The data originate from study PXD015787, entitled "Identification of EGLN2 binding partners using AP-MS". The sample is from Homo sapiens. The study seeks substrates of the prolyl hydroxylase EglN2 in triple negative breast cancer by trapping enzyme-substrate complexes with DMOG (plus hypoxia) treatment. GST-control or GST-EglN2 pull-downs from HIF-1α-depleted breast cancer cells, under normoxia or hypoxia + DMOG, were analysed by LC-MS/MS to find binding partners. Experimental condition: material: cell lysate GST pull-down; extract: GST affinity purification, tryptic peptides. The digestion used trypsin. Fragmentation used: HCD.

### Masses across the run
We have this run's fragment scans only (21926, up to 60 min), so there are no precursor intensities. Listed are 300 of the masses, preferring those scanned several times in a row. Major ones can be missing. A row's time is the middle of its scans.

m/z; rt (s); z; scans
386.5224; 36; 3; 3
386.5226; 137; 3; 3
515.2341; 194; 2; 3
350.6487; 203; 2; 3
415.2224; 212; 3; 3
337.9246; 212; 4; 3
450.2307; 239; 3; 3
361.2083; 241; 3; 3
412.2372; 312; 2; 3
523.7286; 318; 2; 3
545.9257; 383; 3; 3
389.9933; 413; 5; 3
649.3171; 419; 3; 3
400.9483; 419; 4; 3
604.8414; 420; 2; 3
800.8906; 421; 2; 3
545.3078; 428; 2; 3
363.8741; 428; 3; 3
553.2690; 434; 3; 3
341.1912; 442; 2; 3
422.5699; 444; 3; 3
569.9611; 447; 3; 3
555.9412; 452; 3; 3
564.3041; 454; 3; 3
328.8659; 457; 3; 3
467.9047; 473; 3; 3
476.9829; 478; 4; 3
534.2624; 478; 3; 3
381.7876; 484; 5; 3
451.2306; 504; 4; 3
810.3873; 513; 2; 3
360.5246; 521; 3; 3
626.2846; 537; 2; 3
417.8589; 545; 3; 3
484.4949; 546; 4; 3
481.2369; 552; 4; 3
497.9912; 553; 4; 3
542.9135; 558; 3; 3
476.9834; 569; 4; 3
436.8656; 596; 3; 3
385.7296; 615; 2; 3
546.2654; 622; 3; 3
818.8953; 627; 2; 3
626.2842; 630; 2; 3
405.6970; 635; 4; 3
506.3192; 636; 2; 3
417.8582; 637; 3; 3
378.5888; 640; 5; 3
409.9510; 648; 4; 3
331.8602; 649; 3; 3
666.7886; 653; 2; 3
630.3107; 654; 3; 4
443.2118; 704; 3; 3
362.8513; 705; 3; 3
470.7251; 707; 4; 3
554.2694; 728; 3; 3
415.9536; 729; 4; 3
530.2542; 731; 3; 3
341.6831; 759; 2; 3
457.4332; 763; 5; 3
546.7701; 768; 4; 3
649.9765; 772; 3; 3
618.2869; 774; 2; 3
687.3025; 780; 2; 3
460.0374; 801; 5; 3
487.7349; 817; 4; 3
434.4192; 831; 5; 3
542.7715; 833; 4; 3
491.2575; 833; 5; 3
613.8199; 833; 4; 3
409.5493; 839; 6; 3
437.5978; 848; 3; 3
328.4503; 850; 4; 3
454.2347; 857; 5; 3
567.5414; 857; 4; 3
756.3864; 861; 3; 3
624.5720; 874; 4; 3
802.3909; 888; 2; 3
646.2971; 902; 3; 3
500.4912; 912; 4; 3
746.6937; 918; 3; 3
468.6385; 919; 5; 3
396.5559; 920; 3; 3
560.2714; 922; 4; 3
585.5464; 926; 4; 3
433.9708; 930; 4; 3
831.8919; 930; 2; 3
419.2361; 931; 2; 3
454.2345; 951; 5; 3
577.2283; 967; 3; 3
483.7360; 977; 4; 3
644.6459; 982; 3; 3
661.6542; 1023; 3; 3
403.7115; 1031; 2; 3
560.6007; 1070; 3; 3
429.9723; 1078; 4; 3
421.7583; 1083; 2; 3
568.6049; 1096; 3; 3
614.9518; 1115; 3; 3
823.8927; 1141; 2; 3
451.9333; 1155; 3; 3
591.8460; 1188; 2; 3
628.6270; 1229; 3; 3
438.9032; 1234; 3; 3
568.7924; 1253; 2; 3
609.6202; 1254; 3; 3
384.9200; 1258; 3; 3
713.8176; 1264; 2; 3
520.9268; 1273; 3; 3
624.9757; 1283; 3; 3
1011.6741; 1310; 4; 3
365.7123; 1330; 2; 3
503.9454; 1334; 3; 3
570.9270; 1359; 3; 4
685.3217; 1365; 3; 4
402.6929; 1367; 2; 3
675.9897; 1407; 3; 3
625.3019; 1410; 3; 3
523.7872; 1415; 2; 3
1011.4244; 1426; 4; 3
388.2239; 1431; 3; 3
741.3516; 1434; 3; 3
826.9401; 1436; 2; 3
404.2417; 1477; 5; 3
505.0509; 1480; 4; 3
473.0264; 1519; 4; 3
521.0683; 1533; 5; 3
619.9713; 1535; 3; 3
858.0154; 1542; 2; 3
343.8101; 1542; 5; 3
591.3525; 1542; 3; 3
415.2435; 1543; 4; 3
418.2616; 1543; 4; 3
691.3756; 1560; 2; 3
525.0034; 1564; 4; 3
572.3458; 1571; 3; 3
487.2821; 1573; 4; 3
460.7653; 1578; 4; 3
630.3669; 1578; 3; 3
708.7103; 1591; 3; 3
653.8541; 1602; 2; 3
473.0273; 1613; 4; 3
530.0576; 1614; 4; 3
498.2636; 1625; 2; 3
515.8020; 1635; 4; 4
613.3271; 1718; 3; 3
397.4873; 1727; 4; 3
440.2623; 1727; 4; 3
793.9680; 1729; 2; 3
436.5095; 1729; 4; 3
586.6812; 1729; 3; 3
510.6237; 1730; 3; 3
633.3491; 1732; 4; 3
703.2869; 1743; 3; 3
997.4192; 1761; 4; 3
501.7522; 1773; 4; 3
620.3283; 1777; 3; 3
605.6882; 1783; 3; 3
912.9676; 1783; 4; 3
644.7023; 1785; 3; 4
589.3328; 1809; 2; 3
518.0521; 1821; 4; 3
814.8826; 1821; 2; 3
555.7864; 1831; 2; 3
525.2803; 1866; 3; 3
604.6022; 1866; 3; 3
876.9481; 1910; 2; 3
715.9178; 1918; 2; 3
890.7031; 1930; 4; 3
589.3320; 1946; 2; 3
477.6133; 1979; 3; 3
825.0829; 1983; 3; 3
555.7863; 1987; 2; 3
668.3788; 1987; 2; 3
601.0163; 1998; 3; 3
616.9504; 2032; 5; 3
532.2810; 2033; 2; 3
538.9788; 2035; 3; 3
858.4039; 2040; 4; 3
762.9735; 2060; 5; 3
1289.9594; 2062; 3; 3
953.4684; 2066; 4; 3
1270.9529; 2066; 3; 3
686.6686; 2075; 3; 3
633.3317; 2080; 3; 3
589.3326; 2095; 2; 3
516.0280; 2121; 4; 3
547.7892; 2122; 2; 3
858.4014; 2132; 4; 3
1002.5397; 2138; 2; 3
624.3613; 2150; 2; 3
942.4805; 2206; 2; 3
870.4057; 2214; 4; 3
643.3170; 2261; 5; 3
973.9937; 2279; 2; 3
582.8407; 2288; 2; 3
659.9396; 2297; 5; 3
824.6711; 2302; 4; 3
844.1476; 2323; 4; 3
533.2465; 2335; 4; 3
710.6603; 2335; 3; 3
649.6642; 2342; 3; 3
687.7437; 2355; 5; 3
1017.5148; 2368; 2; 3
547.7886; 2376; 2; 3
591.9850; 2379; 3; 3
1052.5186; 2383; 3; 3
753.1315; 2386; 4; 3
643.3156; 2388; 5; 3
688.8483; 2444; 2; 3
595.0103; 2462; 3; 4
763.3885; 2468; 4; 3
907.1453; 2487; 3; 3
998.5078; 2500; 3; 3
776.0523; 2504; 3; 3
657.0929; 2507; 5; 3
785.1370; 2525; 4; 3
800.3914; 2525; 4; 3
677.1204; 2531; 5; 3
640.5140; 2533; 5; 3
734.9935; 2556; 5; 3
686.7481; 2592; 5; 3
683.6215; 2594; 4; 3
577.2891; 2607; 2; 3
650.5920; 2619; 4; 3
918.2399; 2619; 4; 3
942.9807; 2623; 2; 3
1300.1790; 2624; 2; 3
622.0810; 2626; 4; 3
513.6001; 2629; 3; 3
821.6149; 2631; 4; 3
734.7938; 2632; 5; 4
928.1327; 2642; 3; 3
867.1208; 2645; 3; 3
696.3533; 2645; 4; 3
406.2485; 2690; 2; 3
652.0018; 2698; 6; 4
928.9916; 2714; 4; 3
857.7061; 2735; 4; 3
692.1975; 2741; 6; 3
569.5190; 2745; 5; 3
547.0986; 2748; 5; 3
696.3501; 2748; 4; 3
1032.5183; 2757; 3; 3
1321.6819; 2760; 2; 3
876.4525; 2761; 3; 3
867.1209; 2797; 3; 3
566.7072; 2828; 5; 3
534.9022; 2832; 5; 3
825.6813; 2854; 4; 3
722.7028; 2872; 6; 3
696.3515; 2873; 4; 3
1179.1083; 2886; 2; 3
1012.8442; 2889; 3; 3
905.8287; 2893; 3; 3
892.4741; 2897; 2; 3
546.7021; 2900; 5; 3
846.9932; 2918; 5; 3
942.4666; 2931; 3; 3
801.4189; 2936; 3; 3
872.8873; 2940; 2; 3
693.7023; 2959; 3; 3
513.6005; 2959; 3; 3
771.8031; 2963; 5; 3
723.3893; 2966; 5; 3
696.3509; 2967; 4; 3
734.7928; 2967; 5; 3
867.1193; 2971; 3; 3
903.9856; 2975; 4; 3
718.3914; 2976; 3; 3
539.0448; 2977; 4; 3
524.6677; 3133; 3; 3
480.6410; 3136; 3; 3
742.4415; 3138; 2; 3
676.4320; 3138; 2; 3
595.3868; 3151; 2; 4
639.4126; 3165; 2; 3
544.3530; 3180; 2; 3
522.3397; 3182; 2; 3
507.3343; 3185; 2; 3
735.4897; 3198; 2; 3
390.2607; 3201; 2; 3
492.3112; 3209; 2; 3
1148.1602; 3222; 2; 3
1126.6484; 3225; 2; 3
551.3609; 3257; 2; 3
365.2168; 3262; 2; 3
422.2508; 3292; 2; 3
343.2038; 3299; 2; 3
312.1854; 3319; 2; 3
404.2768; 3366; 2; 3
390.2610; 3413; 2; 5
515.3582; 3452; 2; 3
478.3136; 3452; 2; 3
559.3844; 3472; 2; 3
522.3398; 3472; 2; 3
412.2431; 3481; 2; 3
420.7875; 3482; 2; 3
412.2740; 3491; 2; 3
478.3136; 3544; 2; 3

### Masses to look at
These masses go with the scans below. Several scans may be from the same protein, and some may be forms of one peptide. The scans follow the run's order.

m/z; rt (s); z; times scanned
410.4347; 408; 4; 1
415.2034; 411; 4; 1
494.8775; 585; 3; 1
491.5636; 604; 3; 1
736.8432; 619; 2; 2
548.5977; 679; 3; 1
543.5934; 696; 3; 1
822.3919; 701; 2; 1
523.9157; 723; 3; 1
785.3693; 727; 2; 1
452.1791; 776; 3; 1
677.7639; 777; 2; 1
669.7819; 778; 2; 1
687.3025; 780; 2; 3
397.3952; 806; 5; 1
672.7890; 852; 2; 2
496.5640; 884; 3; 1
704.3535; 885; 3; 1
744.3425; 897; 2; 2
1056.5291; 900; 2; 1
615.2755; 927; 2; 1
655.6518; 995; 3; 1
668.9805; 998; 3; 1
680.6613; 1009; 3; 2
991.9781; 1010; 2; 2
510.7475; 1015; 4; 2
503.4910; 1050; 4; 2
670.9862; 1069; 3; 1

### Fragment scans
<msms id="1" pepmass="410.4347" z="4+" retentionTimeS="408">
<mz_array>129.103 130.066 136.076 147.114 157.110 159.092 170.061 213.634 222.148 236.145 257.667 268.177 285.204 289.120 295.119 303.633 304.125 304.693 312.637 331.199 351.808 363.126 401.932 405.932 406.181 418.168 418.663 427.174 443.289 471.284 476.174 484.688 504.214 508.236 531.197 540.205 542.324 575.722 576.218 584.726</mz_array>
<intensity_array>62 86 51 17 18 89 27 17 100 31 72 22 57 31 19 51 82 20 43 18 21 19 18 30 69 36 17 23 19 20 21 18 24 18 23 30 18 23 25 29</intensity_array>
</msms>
What each peak is: 129.10: y1-H2O, 147.11: y1, 159.09: imm. W, 236.15: b3(2+), 268.18: b2-NH3, 285.20: b2, 331.20: y3, 351.81: b9(3+), 405.93: precursor-H2O(4+), 406.18: precursor-NH3(4+), 418.17: y9-H2O(2+), 418.66: y9-NH3(2+), 427.17: y9(2+), 443.29: a3, 471.28: b3, 476.17: y10-NH3(2+), 484.69: y10(2+), 540.21: y11-H2O(2+), 542.32: b4, 575.72: y12-H2O(2+), 576.22: y12-NH3(2+), 584.73: y12(2+)
Best hit: RKWAEDGGDAPSPSK with a calcium ion in place of two protons (+37.947 Da) (unlocalised)
Confidence in the match: very likely

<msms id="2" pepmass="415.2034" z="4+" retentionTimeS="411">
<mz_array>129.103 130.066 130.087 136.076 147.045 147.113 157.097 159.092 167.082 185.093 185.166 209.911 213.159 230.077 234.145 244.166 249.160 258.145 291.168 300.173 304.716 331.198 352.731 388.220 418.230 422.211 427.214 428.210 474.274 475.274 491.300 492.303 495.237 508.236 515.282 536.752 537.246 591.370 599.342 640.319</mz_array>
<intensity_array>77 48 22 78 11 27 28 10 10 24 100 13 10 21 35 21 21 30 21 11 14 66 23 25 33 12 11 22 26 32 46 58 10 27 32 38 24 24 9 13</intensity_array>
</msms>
What each peak is: 129.10: y1-H2O, 130.09: y1-NH3, 147.11: y1, 157.10: y3-H2O(2+), 159.09: imm. W, 230.08: internal DGG, 234.15: y2, 258.15: y5(2+), 291.17: b4-H2O(2+), 300.17: b4(2+), 331.20: y3, 418.23: y4, 422.21: b6(2+), 515.28: y5, 599.34: b4
Best hit: [Carbamidomethyl]-RKWAEDGGDAPSPSK
Confidence in the match: toss-up
Alternative assignments: RK[Carbamidomethyl]WAEDGGDAPSPSK, long shot
Too few site-determining ions to place the modification firmly.

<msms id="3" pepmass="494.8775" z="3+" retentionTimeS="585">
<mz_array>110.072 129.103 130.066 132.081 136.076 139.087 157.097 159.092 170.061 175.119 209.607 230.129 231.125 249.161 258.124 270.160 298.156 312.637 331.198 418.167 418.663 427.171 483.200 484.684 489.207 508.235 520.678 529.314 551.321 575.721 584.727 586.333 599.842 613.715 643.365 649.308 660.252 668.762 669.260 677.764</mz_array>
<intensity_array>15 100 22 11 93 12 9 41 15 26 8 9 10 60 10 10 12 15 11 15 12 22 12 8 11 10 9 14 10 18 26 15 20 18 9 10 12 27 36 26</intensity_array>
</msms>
What each peak is: 129.10: y1-H2O, 157.10: y3-H2O(2+), 159.09: imm. W, 298.16: b2-NH3, 331.20: y3, 418.17: y9-H2O(2+), 418.66: y9-NH3(2+), 427.17: y9(2+), 489.21: precursor-NH3(3+), 575.72: y12-H2O(2+), 584.73: y12(2+), 660.25: b13-NH3(2+), 668.76: b13(2+), 669.26: y13-NH3(2+), 677.76: y13(2+)
Best hit: KWAEDGGDAPSPSK and a calcium ion in place of two protons (+37.947 Da), position not fixed by the fragments
Confidence in the match: toss-up

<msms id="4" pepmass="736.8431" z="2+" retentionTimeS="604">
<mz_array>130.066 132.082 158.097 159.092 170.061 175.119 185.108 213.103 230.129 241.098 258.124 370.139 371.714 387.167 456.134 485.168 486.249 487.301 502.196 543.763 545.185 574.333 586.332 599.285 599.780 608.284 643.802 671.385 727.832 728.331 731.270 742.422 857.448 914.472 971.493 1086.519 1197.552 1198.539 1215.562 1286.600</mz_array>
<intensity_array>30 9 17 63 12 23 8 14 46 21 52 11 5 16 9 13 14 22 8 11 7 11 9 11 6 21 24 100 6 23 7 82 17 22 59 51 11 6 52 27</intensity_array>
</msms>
What each peak is: 159.09: imm. W, 175.12: y1, 230.13: a2, 258.12: b2, 371.71: y7(2+), 387.17: b3, 486.25: y10(2+), 487.30: y4, 502.20: b4, 543.76: y11(2+), 574.33: y5, 599.29: y12-H2O(2+), 608.28: y12(2+), 643.80: y13(2+), 671.39: y6, 727.83: precursor-H2O(2+), 728.33: precursor-NH3(2+), 731.27: b7, 742.42: y7, 857.45: y8, 914.47: y9, 971.49: y10, 1086.52: y11, 1197.55: y12-H2O, 1198.54: y12-NH3, 1215.56: y12, 1286.60: y13
Best hit: WAEDGGDAPSPSKR
Confidence in the match: near certain

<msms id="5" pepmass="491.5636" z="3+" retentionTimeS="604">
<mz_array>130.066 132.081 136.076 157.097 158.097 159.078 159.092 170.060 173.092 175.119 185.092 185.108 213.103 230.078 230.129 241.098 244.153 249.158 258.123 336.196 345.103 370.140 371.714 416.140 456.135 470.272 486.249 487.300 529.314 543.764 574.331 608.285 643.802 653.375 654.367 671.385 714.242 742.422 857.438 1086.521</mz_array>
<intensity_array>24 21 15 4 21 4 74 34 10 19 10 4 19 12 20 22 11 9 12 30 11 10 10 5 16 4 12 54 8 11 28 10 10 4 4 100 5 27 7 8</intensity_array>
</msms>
The same neutral mass as scan 4, at another charge and at about the same time. Recurring here: scan 4's y6, y7, y7(2+), y10(2+), y11, y11(2+), y12(2+) and y13(2+).
What each peak is: 157.10: internal PS-CO, 159.09: imm. W, 175.12: y1, 185.09: internal PS, 230.08: internal DGG, 230.13: a2, 244.15: y4(2+), 258.12: b2, 336.20: y6(2+), 345.10: internal DGGD, 371.71: y7(2+), 470.27: y4-NH3, 486.25: y10(2+), 487.30: y4, 543.76: y11(2+), 574.33: y5, 608.29: y12(2+), 643.80: y13(2+), 653.38: y6-H2O, 671.39: y6, 742.42: y7, 1086.52: y11
Best hit: WAEDGGDAPSPSKR
Confidence in the match: near certain

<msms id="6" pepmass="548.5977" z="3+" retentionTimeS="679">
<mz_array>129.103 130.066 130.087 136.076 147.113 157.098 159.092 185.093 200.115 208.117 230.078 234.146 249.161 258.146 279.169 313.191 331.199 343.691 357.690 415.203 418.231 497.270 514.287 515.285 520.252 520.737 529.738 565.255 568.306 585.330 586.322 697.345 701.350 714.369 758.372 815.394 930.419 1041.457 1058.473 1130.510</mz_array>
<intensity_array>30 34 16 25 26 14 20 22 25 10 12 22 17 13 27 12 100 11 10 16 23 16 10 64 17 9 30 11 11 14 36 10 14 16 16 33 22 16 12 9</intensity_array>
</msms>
What each peak is: 129.10: y1-H2O, 130.09: y1-NH3, 147.11: y1, 157.10: y3-H2O(2+), 159.09: imm. W, 185.09: internal PS, 200.12: b1, 230.08: internal DGG, 234.15: y2, 258.15: y5(2+), 313.19: y3-H2O, 331.20: y3, 357.69: b5(2+), 415.20: b6(2+), 418.23: y4, 497.27: b3-NH3, 514.29: b3, 515.29: y5, 520.74: b9-H2O(2+), 529.74: b9(2+), 565.26: b10(2+), 568.31: b4-NH3, 585.33: b4, 586.32: y6, 697.35: b5-NH3, 701.35: y7, 714.37: b5, 758.37: y8, 815.39: y9, 930.42: y10, 1058.47: b9, 1130.51: y12
Best hit: [Carbamyl]-RKWAEDGGDAPSPSK
Confidence in the match: likely
Alternative assignments: RK[Carbamyl]WAEDGGDAPSPSK, long shot
Too few site-determining ions to place the modification firmly.

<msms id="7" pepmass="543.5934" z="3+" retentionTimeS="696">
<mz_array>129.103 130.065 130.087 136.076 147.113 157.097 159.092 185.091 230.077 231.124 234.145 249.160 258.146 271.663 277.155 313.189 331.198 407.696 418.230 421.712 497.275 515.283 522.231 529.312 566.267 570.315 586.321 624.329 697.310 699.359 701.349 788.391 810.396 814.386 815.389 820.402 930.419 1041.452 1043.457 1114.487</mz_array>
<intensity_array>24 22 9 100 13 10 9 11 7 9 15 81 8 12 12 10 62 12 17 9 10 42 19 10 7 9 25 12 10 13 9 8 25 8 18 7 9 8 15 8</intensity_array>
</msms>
What each peak is: 129.10: y1-H2O, 130.09: y1-NH3, 147.11: y1, 157.10: y3-H2O(2+), 159.09: imm. W, 185.09: internal PS, 230.08: internal DGG, 234.15: y2, 258.15: y5(2+), 313.19: y3-H2O, 331.20: y3, 407.70: b6(2+), 418.23: y4, 497.28: y5-H2O, 515.28: y5, 522.23: b9(2+), 570.32: b4, 586.32: y6, 699.36: b5, 701.35: y7, 814.39: b6, 815.39: y9, 930.42: y10, 1041.45: y11-H2O, 1043.46: b9, 1114.49: b10
Best hit: [Formyl]-RKWAEDGGDAPSPSK
Confidence in the match: toss-up
Alternative assignments: RK[Formyl]WAEDGGDAPSPSK, long shot
Too few site-determining ions to place the modification firmly.

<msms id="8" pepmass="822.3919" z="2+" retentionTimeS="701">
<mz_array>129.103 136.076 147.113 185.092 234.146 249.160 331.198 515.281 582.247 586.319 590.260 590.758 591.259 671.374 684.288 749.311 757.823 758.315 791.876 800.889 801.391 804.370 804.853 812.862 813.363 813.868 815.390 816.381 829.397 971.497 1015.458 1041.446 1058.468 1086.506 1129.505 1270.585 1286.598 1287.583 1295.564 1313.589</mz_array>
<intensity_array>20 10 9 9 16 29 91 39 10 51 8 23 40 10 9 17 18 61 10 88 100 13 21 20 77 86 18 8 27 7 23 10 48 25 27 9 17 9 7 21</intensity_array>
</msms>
What each peak is: 129.10: y1-H2O, 147.11: y1, 234.15: y2, 331.20: y3, 515.28: y5, 586.32: y6, 815.39: y9, 829.40: b6, 1041.45: b9-NH3, 1058.47: b9, 1129.51: b10, 1313.59: b12
Best hit: RK[Carbamyl]WAEDGGDAPSPSK
Confidence in the match: long shot

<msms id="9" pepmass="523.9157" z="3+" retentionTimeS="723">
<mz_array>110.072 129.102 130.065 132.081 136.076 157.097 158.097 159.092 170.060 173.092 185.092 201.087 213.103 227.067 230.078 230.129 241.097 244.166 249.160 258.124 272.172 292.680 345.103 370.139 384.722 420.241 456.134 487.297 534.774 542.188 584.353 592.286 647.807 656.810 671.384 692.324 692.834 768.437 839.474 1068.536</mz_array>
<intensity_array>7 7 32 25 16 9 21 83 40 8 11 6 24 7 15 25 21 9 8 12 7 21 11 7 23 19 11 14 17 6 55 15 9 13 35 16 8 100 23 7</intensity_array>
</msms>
Relative to scan 4, the neutral mass is about 97.05 Da heavier. Shared peaks include that scan's b2. Moved by the same mass: scan 4's y1 to 272.17 (y2 here), y4 to 584.35 (y5 here), y5 to 671.38 (y6 here), y6 to 768.44 (y7 here), y7 to 839.47 (y8 here).
What each peak is: 157.10: internal PS-CO, 159.09: imm. W, 173.09: internal AE-CO, 185.09: internal PS, 201.09: internal AE, 230.08: internal DGG, 230.13: a2, 258.12: b2, 272.17: y2, 292.68: y5(2+), 345.10: internal DGGD, 384.72: y7(2+), 420.24: y8(2+), 487.30: y4, 534.77: y11(2+), 584.35: y5, 592.29: y12(2+), 647.81: y13-H2O(2+), 656.81: y13(2+), 671.38: y6, 692.32: y14(2+), 768.44: y7, 839.47: y8, 1068.54: y11
Best hit: WAEDGGDAPSPSKRP
Confidence in the match: near certain

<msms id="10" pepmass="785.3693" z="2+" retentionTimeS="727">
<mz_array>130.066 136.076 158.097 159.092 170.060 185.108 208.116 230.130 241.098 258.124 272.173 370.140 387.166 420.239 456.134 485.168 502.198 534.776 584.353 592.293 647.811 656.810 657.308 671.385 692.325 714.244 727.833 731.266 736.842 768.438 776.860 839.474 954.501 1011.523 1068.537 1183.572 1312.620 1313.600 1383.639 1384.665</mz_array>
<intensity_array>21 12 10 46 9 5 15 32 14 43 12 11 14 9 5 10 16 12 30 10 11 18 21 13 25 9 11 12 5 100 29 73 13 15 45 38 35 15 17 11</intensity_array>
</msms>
Same neutral mass as scan 9, in a different charge state and at about the same time. The peaks in common include that scan's y7, y8, y8(2+), y11, y11(2+), y12(2+), y13(2+) and y14(2+).
What each peak is: 159.09: imm. W, 230.13: a2, 258.12: b2, 272.17: y2, 387.17: b3, 420.24: y8(2+), 502.20: b4, 534.78: y11(2+), 584.35: y5, 592.29: y12(2+), 647.81: y13-H2O(2+), 656.81: y13(2+), 657.31: y13(2+) iso1, 671.39: y6, 692.33: y14(2+), 727.83: b14(2+), 731.27: b7, 768.44: y7, 776.86: precursor-NH3(2+), 839.47: y8, 954.50: y9, 1011.52: y10, 1068.54: y11, 1183.57: y12, 1312.62: y13
Best hit: WAEDGGDAPSPSKRP
Confidence in the match: near certain

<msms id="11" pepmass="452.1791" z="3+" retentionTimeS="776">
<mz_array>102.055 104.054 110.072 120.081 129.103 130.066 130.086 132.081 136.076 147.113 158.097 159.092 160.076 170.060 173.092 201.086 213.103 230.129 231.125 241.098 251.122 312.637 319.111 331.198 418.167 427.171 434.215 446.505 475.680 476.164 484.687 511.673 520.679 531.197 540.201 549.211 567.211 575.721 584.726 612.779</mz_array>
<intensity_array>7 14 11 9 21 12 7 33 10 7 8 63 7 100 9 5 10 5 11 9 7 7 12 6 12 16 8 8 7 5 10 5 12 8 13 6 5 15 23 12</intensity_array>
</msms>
Relative to scan 1, this peptide measures about 284.19 Da lighter. The peaks in common include that scan's y1, y3, y9(2+), y10(2+) and y12(2+).
What each peak is: 102.06: imm. E, 129.10: y1-H2O, 130.09: y1-NH3, 147.11: y1, 159.09: imm. W, 230.13: a2, 331.20: y3, 418.17: y9-H2O(2+), 427.17: y9(2+), 446.51: precursor-NH3(3+), 475.68: y10-H2O(2+), 484.69: y10(2+), 540.20: y11-H2O(2+), 549.21: y11(2+), 575.72: y12-H2O(2+), 584.73: y12(2+)
Best hit: WAEDGGDAPSPSK with a calcium ion in place of two protons (+37.947 Da); the site is not settled
Confidence in the match: very likely

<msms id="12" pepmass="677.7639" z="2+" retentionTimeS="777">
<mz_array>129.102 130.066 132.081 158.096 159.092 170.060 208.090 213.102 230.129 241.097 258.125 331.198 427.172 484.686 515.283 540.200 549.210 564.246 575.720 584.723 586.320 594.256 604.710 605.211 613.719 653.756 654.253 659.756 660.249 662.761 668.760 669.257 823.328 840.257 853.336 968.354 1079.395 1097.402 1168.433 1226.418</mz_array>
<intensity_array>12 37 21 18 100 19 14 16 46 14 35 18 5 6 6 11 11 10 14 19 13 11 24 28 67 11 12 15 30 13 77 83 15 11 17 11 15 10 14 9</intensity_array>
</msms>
The same neutral mass as scan 11, at another charge and at about the same time. Recurring here: that scan's y3, y9(2+), y10(2+), y11(2+) and y12(2+).
What each peak is: 129.10: y1-H2O, 159.09: imm. W, 230.13: a2, 258.13: b2, 331.20: y3, 427.17: y9(2+), 484.69: y10(2+), 515.28: y5, 540.20: y11-H2O(2+), 549.21: y11(2+), 575.72: y12-H2O(2+), 584.72: y12(2+), 586.32: y6, 668.76: precursor-H2O(2+), 669.26: precursor-NH3(2+), 840.26: b8, 853.34: y9, 968.35: y10, 1079.40: y11-H2O, 1097.40: y11, 1168.43: y12
Best hit: WAEDGGDAPSPSK + a calcium ion in place of two protons (+37.947 Da) (site open)
Confidence in the match: very likely

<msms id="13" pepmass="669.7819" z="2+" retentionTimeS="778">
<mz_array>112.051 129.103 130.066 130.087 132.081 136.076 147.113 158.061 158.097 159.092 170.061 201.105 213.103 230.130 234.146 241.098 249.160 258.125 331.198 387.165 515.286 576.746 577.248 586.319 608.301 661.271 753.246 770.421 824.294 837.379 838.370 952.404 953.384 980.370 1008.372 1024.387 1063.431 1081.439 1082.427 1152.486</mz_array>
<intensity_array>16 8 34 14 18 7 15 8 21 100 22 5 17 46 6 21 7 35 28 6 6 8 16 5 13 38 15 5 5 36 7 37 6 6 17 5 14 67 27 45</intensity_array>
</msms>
Against scan 12, the neutral mass is about 15.96 Da lighter. Recurring here: that scan's b2, y3, y5 and y6. Moved by the same mass: scan 12's b8 to 824.29, y9 to 837.38, y10 to 952.40, y11 to 1081.44, y12 to 1152.49.
What each peak is: 129.10: y1-H2O, 130.09: y1-NH3, 147.11: y1, 159.09: imm. W, 230.13: a2, 234.15: y2, 258.13: b2, 331.20: y3, 387.17: b3, 515.29: y5, 576.75: y12(2+), 586.32: y6, 661.27: precursor-NH3(2+), 753.25: b7, 824.29: b8, 837.38: y9, 952.40: y10, 1008.37: b10, 1063.43: y11-H2O, 1081.44: y11, 1152.49: y12
Best hit: WAEDGGDAPSPSK and a sodium ion in place of a proton (+21.982 Da), position not fixed by the fragments
Confidence in the match: very likely

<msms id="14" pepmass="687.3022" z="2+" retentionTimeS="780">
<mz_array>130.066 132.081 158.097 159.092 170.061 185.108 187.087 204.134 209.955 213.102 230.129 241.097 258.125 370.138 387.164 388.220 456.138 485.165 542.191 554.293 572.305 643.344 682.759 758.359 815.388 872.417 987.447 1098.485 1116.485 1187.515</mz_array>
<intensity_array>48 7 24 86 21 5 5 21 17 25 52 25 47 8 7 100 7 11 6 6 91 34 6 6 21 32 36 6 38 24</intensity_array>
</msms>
What each peak is: none
Best hit: unassigned

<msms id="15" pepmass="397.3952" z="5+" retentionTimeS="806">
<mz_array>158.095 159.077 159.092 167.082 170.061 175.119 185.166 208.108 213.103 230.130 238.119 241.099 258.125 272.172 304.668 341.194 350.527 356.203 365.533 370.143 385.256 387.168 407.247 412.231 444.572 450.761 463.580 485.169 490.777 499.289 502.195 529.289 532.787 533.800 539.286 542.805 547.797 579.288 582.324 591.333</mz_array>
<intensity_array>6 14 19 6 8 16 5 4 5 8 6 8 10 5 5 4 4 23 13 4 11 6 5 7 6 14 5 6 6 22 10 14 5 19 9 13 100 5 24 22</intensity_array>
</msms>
Compared with scan 9, the neutral mass is about 413.21 Da heavier. The peaks in common include scan 9's b2. Shifted by that mass, divided by the ion's charge: scan 9's y5(2+) to 499.29 (y8(2+) here), y7(2+) to 591.33 (y10(2+) here).
What each peak is: 158.10: y1-NH3, 159.09: imm. W, 175.12: y1, 208.11: y3-NH3(2+), 230.13: a2, 258.13: b2, 387.17: b3, 407.25: y6(2+), 450.76: y7(2+), 490.78: y8-NH3(2+), 499.29: y8(2+), 502.20: b4, 529.29: y4, 533.80: y9-H2O(2+), 542.81: y9(2+), 582.32: y10-H2O(2+), 591.33: y10(2+)
Best hit: WAEDGGDAPSPSKRPWAR
Confidence in the match: near certain

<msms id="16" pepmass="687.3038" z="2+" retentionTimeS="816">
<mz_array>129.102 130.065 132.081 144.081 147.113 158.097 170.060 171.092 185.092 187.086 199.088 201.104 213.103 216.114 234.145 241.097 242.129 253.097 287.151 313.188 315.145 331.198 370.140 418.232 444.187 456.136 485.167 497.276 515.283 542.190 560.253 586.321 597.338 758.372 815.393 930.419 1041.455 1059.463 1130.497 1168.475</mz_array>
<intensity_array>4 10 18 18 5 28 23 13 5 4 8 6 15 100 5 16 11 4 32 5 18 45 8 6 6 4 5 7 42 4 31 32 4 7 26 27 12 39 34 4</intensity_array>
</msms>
Against scan 12, this peptide measures about 19.08 Da heavier. Recurring here: scan 12's y3, y5 and y6.
What each peak is: 129.10: y1-H2O, 147.11: y1, 185.09: internal PS, 216.11: a1, 234.15: y2, 287.15: a2, 313.19: y3-H2O, 315.15: b2, 331.20: y3, 418.23: y4, 444.19: b3, 497.28: y5-H2O, 515.28: y5, 586.32: y6, 758.37: y8, 815.39: y9, 930.42: y10, 1041.46: y11-H2O, 1059.46: y11, 1130.50: y12
Best hit: [Carbamidomethyl]-WAEDGGDAPSPSK
Confidence in the match: likely

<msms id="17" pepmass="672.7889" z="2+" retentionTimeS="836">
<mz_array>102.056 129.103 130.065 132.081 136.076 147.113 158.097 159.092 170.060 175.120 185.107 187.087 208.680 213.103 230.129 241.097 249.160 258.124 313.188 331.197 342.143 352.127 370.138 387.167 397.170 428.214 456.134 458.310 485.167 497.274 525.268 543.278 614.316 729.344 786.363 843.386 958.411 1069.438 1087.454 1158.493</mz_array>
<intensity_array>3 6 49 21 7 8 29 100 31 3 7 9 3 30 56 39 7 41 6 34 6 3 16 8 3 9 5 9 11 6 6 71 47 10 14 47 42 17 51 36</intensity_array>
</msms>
Relative to scan 13, this peptide measures about 6.01 Da heavier. The peaks in common include that scan's b2, b3, y1 and y3. Moved by the same mass: scan 13's y9 to 843.39, y10 to 958.41, y11 to 1087.45, y12 to 1158.49.
What each peak is: 102.06: imm. E, 129.10: y1-H2O, 147.11: y1, 159.09: imm. W, 230.13: a2, 258.12: b2, 313.19: y3-H2O, 331.20: y3, 387.17: b3, 397.17: internal PS[Formyl]PS, 428.21: y4-H2O, 525.27: y5-H2O, 543.28: y5, 614.32: y6, 729.34: y7, 786.36: y8, 843.39: y9, 958.41: y10, 1069.44: y11-H2O, 1087.45: y11, 1158.49: y12
Best hit: WAEDGGDAPS[Formyl]PSK
Confidence in the match: very likely

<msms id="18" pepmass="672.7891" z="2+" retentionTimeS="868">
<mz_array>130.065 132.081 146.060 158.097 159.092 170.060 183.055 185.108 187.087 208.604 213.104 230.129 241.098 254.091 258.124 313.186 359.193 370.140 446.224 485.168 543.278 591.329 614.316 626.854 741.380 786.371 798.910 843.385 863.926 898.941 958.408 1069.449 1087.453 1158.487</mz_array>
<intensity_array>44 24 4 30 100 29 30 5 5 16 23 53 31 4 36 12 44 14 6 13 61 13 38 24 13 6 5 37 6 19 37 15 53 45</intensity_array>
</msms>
Same precursor as scan 17. A modification may sit on another residue here, which would move the fragments between the two sites. Recurring here: scan 17's b2, y5, y6, y8, y9, y10, y11 and y12.
What each peak is: 159.09: imm. W, 230.13: a2, 258.12: b2, 359.19: y3, 446.22: y4, 543.28: y5, 614.32: y6, 786.37: y8, 843.39: y9, 958.41: y10, 1069.45: y11-H2O, 1087.45: y11, 1158.49: y12
Best hit: WAEDGGDAPSPS[Formyl]K
Confidence in the match: very likely
Alternative assignments: WAEDGGDAPS[Formyl]PSK, long shot
Too few site-determining ions to place the modification firmly.

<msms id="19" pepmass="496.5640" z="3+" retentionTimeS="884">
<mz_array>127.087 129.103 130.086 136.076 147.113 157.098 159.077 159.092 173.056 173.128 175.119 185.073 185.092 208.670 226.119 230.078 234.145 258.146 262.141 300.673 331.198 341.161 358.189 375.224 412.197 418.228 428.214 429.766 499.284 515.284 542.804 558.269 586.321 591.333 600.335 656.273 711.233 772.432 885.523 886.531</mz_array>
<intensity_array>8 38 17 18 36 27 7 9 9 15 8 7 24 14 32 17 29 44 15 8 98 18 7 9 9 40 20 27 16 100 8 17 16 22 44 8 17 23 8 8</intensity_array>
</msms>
Against scan 12, the neutral mass is about 133.16 Da heavier. Recurring here: that scan's y3, y5 and y6.
What each peak is: 129.10: y1-H2O, 130.09: y1-NH3, 147.11: y1, 157.10: y3-H2O(2+), 159.09: imm. W, 173.06: internal DG, 185.09: internal PS, 230.08: internal DGG, 234.15: y2, 258.15: y5(2+), 331.20: y3, 341.16: b2-NH3, 358.19: b2, 412.20: b3-NH3, 418.23: y4, 515.28: y5, 558.27: b4, 586.32: y6, 656.27: b5-NH3
Best hit: [Carbamyl]-KWAEDGGDAPSPSK
Confidence in the match: likely
Alternative assignments: K[Carbamyl]WAEDGGDAPSPSK, long shot
Too few site-determining ions to place the modification firmly.

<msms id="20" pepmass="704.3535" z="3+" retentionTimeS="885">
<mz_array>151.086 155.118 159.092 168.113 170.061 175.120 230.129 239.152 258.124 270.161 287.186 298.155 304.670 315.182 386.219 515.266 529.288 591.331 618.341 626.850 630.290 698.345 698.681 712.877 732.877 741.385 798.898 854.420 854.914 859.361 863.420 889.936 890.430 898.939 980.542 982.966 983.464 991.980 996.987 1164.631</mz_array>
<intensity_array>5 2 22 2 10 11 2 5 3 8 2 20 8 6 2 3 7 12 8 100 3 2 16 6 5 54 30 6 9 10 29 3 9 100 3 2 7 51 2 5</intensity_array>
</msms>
Compared with scan 15, the neutral mass is about 128.10 Da heavier. The peaks in common include scan 15's y1, y4 and y10(2+). Moved by the same mass: that scan's b2 to 386.22 (b3 here), b3 to 515.27 (b4 here), b4 to 630.29 (b5 here).
What each peak is: 159.09: imm. W, 175.12: y1, 230.13: internal WA-CO, 258.12: internal WA, 287.19: a2, 298.16: b2-NH3, 315.18: b2, 386.22: b3, 515.27: b4, 529.29: y4, 591.33: y10(2+), 618.34: y11-NH3(2+), 626.85: y11(2+), 630.29: b5, 698.35: precursor-H2O(3+), 698.68: precursor-NH3(3+), 712.88: y13(2+), 732.88: y14-NH3(2+), 741.39: y14(2+), 798.90: y15(2+), 854.42: y16-H2O(2+), 854.91: y16-NH3(2+), 859.36: b8, 863.42: y16(2+), 889.94: y17-H2O(2+), 890.43: y17-NH3(2+), 898.94: y17(2+), 980.54: y8-NH3, 982.97: y18-H2O(2+), 983.46: y18-NH3(2+), 991.98: y18(2+), 1164.63: y10-NH3
Best hit: KWAEDGGDAPSPSKRPWAR
Confidence in the match: near certain

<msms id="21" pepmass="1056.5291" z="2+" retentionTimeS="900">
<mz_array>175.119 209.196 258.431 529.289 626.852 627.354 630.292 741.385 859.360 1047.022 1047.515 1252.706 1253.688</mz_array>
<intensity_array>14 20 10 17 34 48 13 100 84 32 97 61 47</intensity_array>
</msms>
What each peak is: 175.12: y1, 529.29: y4, 626.85: y11(2+), 627.35: y11(2+) iso1, 630.29: b5, 741.39: y14(2+), 859.36: b8, 1047.02: precursor-H2O(2+), 1047.52: precursor-NH3(2+), 1252.71: y11
Best hit: KWAEDGGDAPSPSKRPWAR as its M+1 isotope
Confidence in the match: toss-up

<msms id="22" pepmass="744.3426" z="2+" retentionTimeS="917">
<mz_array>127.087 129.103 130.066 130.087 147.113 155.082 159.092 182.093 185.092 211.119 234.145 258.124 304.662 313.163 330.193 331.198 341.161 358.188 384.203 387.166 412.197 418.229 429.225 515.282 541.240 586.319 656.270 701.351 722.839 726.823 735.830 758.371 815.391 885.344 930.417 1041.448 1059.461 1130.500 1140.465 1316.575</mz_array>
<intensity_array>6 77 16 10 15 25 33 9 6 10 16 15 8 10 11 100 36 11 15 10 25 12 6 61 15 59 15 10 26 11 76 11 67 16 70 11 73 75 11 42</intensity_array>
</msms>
Relative to scan 12, this peptide measures about 133.16 Da heavier. Shared peaks include that scan's y3, y5 and y6.
What each peak is: 129.10: y1-H2O, 130.09: y1-NH3, 147.11: y1, 159.09: imm. W, 185.09: internal PS, 234.15: y2, 258.12: internal WA, 330.19: a2, 331.20: y3, 341.16: b2-NH3, 358.19: b2, 387.17: internal WAE, 412.20: b3-NH3, 418.23: y4, 429.23: b3, 515.28: y5, 541.24: b4-NH3, 586.32: y6, 656.27: b5-NH3, 701.35: y7, 735.83: precursor-NH3(2+), 758.37: y8, 815.39: y9, 885.34: b8-NH3, 930.42: y10, 1041.45: y11-H2O, 1059.46: y11, 1130.50: y12, 1140.47: b11-NH3, 1316.58: y13
Best hit: [Carbamyl]-KWAEDGGDAPSPSK
Confidence in the match: very likely

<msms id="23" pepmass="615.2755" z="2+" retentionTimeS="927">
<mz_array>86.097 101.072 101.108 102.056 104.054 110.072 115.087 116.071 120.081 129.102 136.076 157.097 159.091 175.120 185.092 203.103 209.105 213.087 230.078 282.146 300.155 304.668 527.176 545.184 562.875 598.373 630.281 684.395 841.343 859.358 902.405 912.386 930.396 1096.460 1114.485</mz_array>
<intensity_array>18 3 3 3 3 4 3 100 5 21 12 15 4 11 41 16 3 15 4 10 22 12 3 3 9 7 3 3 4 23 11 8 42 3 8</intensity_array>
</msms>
What each peak is: 101.11: a1, 102.06: imm. E, 116.07: y1, 159.09: imm. W, 185.09: y2-H2O, 203.10: y2, 230.08: internal DGG, 282.15: y3-H2O, 300.16: y3, 841.34: b8-H2O, 859.36: b8, 902.41: a9, 912.39: b9-H2O, 930.40: b9, 1096.46: b11-H2O, 1114.49: b11
Best hit: KWAEDGGDAPSP
Confidence in the match: very likely

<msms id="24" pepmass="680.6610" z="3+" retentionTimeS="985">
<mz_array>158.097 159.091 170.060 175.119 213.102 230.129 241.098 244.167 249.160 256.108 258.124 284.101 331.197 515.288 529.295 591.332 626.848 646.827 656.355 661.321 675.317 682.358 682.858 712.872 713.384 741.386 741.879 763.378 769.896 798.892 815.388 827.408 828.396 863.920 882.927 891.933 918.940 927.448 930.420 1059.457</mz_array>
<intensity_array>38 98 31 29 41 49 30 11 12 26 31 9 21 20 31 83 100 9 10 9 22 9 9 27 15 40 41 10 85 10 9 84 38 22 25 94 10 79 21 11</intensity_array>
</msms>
Relative to scan 15, this peptide measures about 57.02 Da heavier. Recurring here: that scan's b2, y1, y4 and y10(2+).
What each peak is: 159.09: imm. W, 175.12: y1, 230.13: a2, 258.12: b2, 529.30: y4, 591.33: y10(2+), 626.85: y11(2+), 712.87: y12(2+), 741.39: y13(2+), 769.90: y14(2+), 827.41: y15(2+), 882.93: y16-H2O(2+), 891.93: y16(2+), 918.94: y17-NH3(2+), 927.45: y17(2+)
Best hit: WAEDGGD[Carbamidomethyl]APSPSKRPWAR
Confidence in the match: likely

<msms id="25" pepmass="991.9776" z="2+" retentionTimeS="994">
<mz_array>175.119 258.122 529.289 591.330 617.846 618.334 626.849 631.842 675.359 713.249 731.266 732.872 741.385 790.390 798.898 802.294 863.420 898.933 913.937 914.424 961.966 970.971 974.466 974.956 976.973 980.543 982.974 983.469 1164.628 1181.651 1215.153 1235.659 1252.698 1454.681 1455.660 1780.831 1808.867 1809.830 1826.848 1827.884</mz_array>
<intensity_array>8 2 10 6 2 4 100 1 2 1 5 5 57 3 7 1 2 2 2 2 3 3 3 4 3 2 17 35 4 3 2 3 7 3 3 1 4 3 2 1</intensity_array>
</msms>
Same neutral mass as scan 15, in a different charge state, but 3 min later. The peaks in common include scan 15's b2, y1, y4 and y10(2+).
What each peak is: 175.12: y1, 258.12: b2, 529.29: y4, 591.33: y10(2+), 617.85: y11-H2O(2+), 618.33: y11-NH3(2+), 626.85: y11(2+), 675.36: y12-H2O(2+), 713.25: b7-H2O, 731.27: b7, 732.87: y14-NH3(2+), 741.39: y14(2+), 790.39: y15-NH3(2+), 798.90: y15(2+), 802.29: b8, 863.42: y16(2+), 898.93: y17(2+), 980.54: y8-NH3, 982.97: precursor-H2O(2+), 983.47: precursor-NH3(2+), 1164.63: y10-NH3, 1181.65: y10, 1235.66: y11-NH3, 1252.70: y11, 1454.68: b14
Best hit: WAEDGGDAPSPSKRPWAR
Confidence in the match: very likely

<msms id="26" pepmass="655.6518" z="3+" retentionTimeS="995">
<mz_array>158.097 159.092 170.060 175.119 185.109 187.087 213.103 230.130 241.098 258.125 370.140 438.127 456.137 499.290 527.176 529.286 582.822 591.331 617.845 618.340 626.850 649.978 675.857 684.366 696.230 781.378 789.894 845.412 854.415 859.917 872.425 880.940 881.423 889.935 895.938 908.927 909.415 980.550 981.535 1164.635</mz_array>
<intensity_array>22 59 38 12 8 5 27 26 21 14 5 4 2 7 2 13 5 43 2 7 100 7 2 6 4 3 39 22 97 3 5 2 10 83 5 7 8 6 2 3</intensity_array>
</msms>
Relative to scan 15, the neutral mass is about 18.01 Da lighter. The peaks in common include that scan's b2, y1, y4, y8(2+) and y10(2+).
What each peak is: 159.09: imm. W, 175.12: y1, 230.13: a2, 258.13: b2, 499.29: y8(2+), 529.29: y4, 582.82: y10-NH3(2+), 591.33: y10(2+), 617.85: y11-H2O(2+), 618.34: y11-NH3(2+), 626.85: y11(2+), 649.98: precursor-NH3(3+), 675.86: y12-NH3(2+), 684.37: y12(2+), 781.38: y15-NH3(2+), 789.89: y15(2+), 845.41: y16-H2O(2+), 854.42: y16(2+), 881.42: y17-NH3(2+), 889.94: y17(2+), 980.55: y8-NH3, 1164.64: y10-NH3
Best hit: WAED[Dehydrated]GGDAPSPSKRPWAR
Confidence in the match: likely

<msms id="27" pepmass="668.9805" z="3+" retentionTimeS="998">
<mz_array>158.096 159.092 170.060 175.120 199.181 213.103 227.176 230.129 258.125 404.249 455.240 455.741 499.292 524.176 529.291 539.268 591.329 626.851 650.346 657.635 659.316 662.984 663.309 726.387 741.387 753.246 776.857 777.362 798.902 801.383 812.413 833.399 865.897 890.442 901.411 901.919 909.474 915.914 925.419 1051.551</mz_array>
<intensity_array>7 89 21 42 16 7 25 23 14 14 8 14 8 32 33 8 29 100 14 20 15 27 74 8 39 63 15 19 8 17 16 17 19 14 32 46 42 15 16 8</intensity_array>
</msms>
What each peak is: 159.09: imm. W, 175.12: y1, 230.13: a2, 258.13: b2, 499.29: y8(2+), 524.18: b4, 529.29: y4, 591.33: y10(2+), 626.85: y11(2+), 662.98: precursor-H2O(3+), 663.31: precursor-NH3(3+), 741.39: y14(2+), 753.25: b7, 798.90: y15(2+), 865.90: y16-NH3(2+), 901.41: y17-NH3(2+), 901.92: y17-NH3(2+) iso1, 915.91: b17(2+)
Best hit: WAEDGGDAPSPSKRPWAR and a sodium ion in place of a proton (+21.982 Da), position not fixed by the fragments
Confidence in the match: toss-up

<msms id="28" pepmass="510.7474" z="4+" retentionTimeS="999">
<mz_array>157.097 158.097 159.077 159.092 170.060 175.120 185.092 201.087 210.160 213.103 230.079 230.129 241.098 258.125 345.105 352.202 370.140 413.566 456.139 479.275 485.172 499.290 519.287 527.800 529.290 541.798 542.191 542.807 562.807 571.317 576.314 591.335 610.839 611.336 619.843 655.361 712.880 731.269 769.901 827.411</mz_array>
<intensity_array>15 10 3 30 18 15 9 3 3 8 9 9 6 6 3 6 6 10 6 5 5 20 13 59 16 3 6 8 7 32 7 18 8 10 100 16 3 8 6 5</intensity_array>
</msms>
Compared with scan 25, the neutral mass is about 57.02 Da heavier. Shared peaks include scan 25's b2, b7, y1 and y4. Moved by the same mass, divided by the ion's charge: scan 25's y10(2+) to 619.84, y11(2+) to 655.36, y14(2+) to 769.90, y15(2+) to 827.41.
What each peak is: 157.10: internal PS-CO, 159.09: imm. W, 175.12: y1, 185.09: internal PS, 201.09: internal AE, 230.08: internal DGG, 230.13: a2, 258.13: b2, 345.11: internal DGGD, 352.20: y8(3+), 413.57: y10(3+), 479.28: y7(2+), 519.29: y8-NH3(2+), 527.80: y8(2+), 529.29: y4, 562.81: y9-NH3(2+), 571.32: y9(2+), 610.84: y10-H2O(2+), 611.34: y10-NH3(2+), 619.84: y10(2+), 655.36: y11(2+), 712.88: y12(2+), 731.27: b7, 769.90: y14(2+), 827.41: y15(2+)
Best hit: WAEDGGDAPSPSK[Carbamidomethyl]RPWAR
Confidence in the match: likely

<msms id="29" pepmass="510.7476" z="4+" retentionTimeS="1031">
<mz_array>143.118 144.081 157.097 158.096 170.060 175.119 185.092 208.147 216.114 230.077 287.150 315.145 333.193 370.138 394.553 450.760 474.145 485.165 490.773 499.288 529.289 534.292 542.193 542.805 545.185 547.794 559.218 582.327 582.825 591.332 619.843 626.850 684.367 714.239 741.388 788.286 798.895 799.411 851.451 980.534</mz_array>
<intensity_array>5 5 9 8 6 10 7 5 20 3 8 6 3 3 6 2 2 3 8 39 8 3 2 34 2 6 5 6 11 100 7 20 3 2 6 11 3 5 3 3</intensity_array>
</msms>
Against scan 25, the neutral mass is about 57.02 Da heavier. Shared peaks include scan 25's y1, y4, y10(2+), y11(2+), y14(2+) and y15(2+). Shifted by that mass: scan 25's b2 to 315.15, b7 to 788.29.
What each peak is: 157.10: internal PS-CO, 175.12: y1, 185.09: internal PS, 216.11: a1, 230.08: internal DGG, 287.15: a2, 315.15: b2, 333.19: y8(3+), 394.55: y10(3+), 450.76: y7(2+), 490.77: y8-NH3(2+), 499.29: y8(2+), 529.29: y4, 534.29: y9-NH3(2+), 542.81: y9(2+), 559.22: b4, 582.33: y10-H2O(2+), 591.33: y10(2+), 626.85: y11(2+), 684.37: y12(2+), 741.39: y14(2+), 788.29: b7, 798.90: y15(2+)
Best hit: [Carbamidomethyl]-WAEDGGDAPSPSKRPWAR
Confidence in the match: likely

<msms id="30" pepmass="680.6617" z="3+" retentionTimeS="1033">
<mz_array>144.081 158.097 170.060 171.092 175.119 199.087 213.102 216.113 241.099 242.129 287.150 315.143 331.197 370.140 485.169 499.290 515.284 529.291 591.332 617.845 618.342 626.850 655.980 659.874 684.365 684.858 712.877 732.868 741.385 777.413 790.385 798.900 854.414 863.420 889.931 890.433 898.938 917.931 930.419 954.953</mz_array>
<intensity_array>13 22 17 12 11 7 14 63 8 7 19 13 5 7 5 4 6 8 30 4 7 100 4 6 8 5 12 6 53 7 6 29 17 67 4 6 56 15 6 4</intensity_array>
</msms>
Against scan 25, this peptide measures about 57.02 Da heavier. Recurring here: that scan's y1, y4, y10(2+), y11(2+), y14(2+), y15(2+), y16(2+) and y17(2+). Moved by the same mass: that scan's b2 to 315.14.
What each peak is: 175.12: y1, 216.11: a1, 287.15: a2, 315.14: b2, 499.29: y8(2+), 529.29: y4, 591.33: y10(2+), 617.85: y11-H2O(2+), 618.34: y11-NH3(2+), 626.85: y11(2+), 684.37: y12(2+), 712.88: y13(2+), 732.87: y14-NH3(2+), 741.39: y14(2+), 790.39: y15-NH3(2+), 798.90: y15(2+), 854.41: y16-H2O(2+), 863.42: y16(2+), 889.93: y17-H2O(2+), 890.43: y17-NH3(2+), 898.94: y17(2+)
Best hit: [Carbamidomethyl]-WAEDGGDAPSPSKRPWAR
Confidence in the match: likely

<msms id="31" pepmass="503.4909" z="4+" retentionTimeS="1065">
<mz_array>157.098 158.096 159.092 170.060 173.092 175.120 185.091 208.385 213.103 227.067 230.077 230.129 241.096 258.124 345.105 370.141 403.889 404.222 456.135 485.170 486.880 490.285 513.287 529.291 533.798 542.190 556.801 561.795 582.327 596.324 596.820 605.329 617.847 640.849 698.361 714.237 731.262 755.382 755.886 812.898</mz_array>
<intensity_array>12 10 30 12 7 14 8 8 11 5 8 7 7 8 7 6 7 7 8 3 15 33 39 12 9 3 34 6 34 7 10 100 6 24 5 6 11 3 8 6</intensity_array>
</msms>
Relative to scan 25, this peptide measures about 27.99 Da heavier. Recurring here: that scan's b2, b7, y1 and y4. Shifted by that mass, divided by the ion's charge: that scan's y10(2+) to 605.33, y11(2+) to 640.85, y14(2+) to 755.38, y15(2+) to 812.90.
What each peak is: 157.10: internal PS-CO, 159.09: imm. W, 175.12: y1, 185.09: internal PS, 230.08: internal DGG, 230.13: a2, 258.12: b2, 345.11: internal DGGD, 403.89: y10(3+), 404.22: y10(3+) iso1, 513.29: y8(2+), 529.29: y4, 556.80: y9(2+), 596.32: y10-H2O(2+), 596.82: y10-NH3(2+), 605.33: y10(2+), 640.85: y11(2+), 698.36: y12(2+), 731.26: b7, 755.38: y14(2+), 812.90: y15(2+)
Best hit: WAEDGGDAPSPS[Formyl]KRPWAR
Confidence in the match: likely
Alternative assignments: WAEDGGDAPSPSK[Formyl]RPWAR, long shot
Too few site-determining ions to place the modification firmly.

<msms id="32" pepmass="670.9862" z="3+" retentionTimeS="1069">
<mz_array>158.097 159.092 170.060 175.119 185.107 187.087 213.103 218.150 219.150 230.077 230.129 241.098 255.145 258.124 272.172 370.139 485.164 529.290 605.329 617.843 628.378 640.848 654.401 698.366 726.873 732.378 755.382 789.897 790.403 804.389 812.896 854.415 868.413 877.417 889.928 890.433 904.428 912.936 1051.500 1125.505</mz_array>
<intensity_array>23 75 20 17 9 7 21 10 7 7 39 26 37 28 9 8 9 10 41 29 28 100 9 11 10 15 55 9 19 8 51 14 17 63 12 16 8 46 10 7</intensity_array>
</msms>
What each peak is: 159.09: imm. W, 175.12: y1, 230.08: internal DGG, 230.13: a2, 258.12: b2, 529.29: y4, 605.33: y10(2+), 640.85: y11(2+), 698.37: y12(2+), 726.87: y13(2+), 755.38: y14(2+), 804.39: y15-NH3(2+), 812.90: y15(2+), 868.41: y16-H2O(2+), 877.42: y16(2+), 904.43: y17-NH3(2+), 912.94: y17(2+)
Best hit: WAEDGGDAPSPS[Formyl]KRPWAR
Confidence in the match: toss-up
Alternative assignments: WAEDGGDAPS[Formyl]PSKRPWAR, toss-up; WAEDGGDAPSPSK[Formyl]RPWAR, long shot
Too few site-determining ions to place the modification firmly.

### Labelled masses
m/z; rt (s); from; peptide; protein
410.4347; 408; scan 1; RKWAEDGGDAPSPSK with a calcium ion in place of two protons (+37.947 Da) (unlocalised); EGLN2
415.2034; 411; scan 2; [Carbamidomethyl]-RKWAEDGGDAPSPSK (uncertain); EGLN2, if the peptide is right
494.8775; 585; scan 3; KWAEDGGDAPSPSK with a calcium ion in place of two protons (+37.947 Da) (unlocalised) (only a guess); EGLN2, if the peptide is right
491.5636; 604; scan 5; WAEDGGDAPSPSKR; EGLN2
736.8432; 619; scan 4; WAEDGGDAPSPSKR; EGLN2
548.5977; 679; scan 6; [Carbamyl]-RKWAEDGGDAPSPSK (site uncertain); EGLN2
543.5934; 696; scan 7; [Formyl]-RKWAEDGGDAPSPSK (uncertain); EGLN2, if the peptide is right
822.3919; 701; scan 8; RK[Carbamyl]WAEDGGDAPSPSK (only a guess); EGLN2, if the peptide is right
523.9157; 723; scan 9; WAEDGGDAPSPSKRP; EGLN2
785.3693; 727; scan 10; WAEDGGDAPSPSKRP; EGLN2
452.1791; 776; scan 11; WAEDGGDAPSPSK + a calcium ion in place of two protons (+37.947 Da) (site open); EGLN2
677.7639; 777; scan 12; WAEDGGDAPSPSK and a calcium ion in place of two protons (+37.947 Da), position not fixed by the fragments; EGLN2
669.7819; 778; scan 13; WAEDGGDAPSPSK and a sodium ion in place of a proton (+21.982 Da), position not fixed by the fragments; EGLN2
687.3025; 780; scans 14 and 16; [Carbamidomethyl]-WAEDGGDAPSPSK (uncertain); EGLN2, if the peptide is right
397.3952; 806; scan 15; WAEDGGDAPSPSKRPWAR; EGLN2
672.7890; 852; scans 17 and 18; WAEDGGDAPS[Formyl]PSK; EGLN2
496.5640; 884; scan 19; [Carbamyl]-KWAEDGGDAPSPSK (site uncertain); EGLN2
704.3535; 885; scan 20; KWAEDGGDAPSPSKRPWAR; EGLN2
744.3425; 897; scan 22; [Carbamyl]-KWAEDGGDAPSPSK; EGLN2
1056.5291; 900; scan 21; KWAEDGGDAPSPSKRPWAR as its M+1 isotope (uncertain); EGLN2, if the peptide is right
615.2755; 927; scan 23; KWAEDGGDAPSP; EGLN2
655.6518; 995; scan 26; WAED[Dehydrated]GGDAPSPSKRPWAR (uncertain); EGLN2, if the peptide is right
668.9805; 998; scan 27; WAEDGGDAPSPSKRPWAR with a sodium ion in place of a proton (+21.982 Da); the site is not settled (only a guess); EGLN2, if the peptide is right
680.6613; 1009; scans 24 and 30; [Carbamidomethyl]-WAEDGGDAPSPSKRPWAR (uncertain); EGLN2, if the peptide is right
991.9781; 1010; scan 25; WAEDGGDAPSPSKRPWAR; EGLN2
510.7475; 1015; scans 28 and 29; WAEDGGDAPSPSK[Carbamidomethyl]RPWAR (uncertain); EGLN2, if the peptide is right
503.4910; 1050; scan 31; WAEDGGDAPSPS[Formyl]KRPWAR (site uncertain); EGLN2
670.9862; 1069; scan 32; WAEDGGDAPSPS[Formyl]KRPWAR (site uncertain); EGLN2

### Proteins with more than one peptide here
- Scans 1, 4, 5, 6, 9, 10, 11, 12, 13, 15, 17, 18, 19, 20, 22, 23, 25, 31 and 32: 8 peptides of Prolyl hydroxylase EGLN2 (EGLN2, Q96KS0). These scans cover residues 119-138 of its 407 residues. Scans 2, 3, 7, 8, 16, 21, 24, 26, 27, 28, 29 and 30 may belong here too.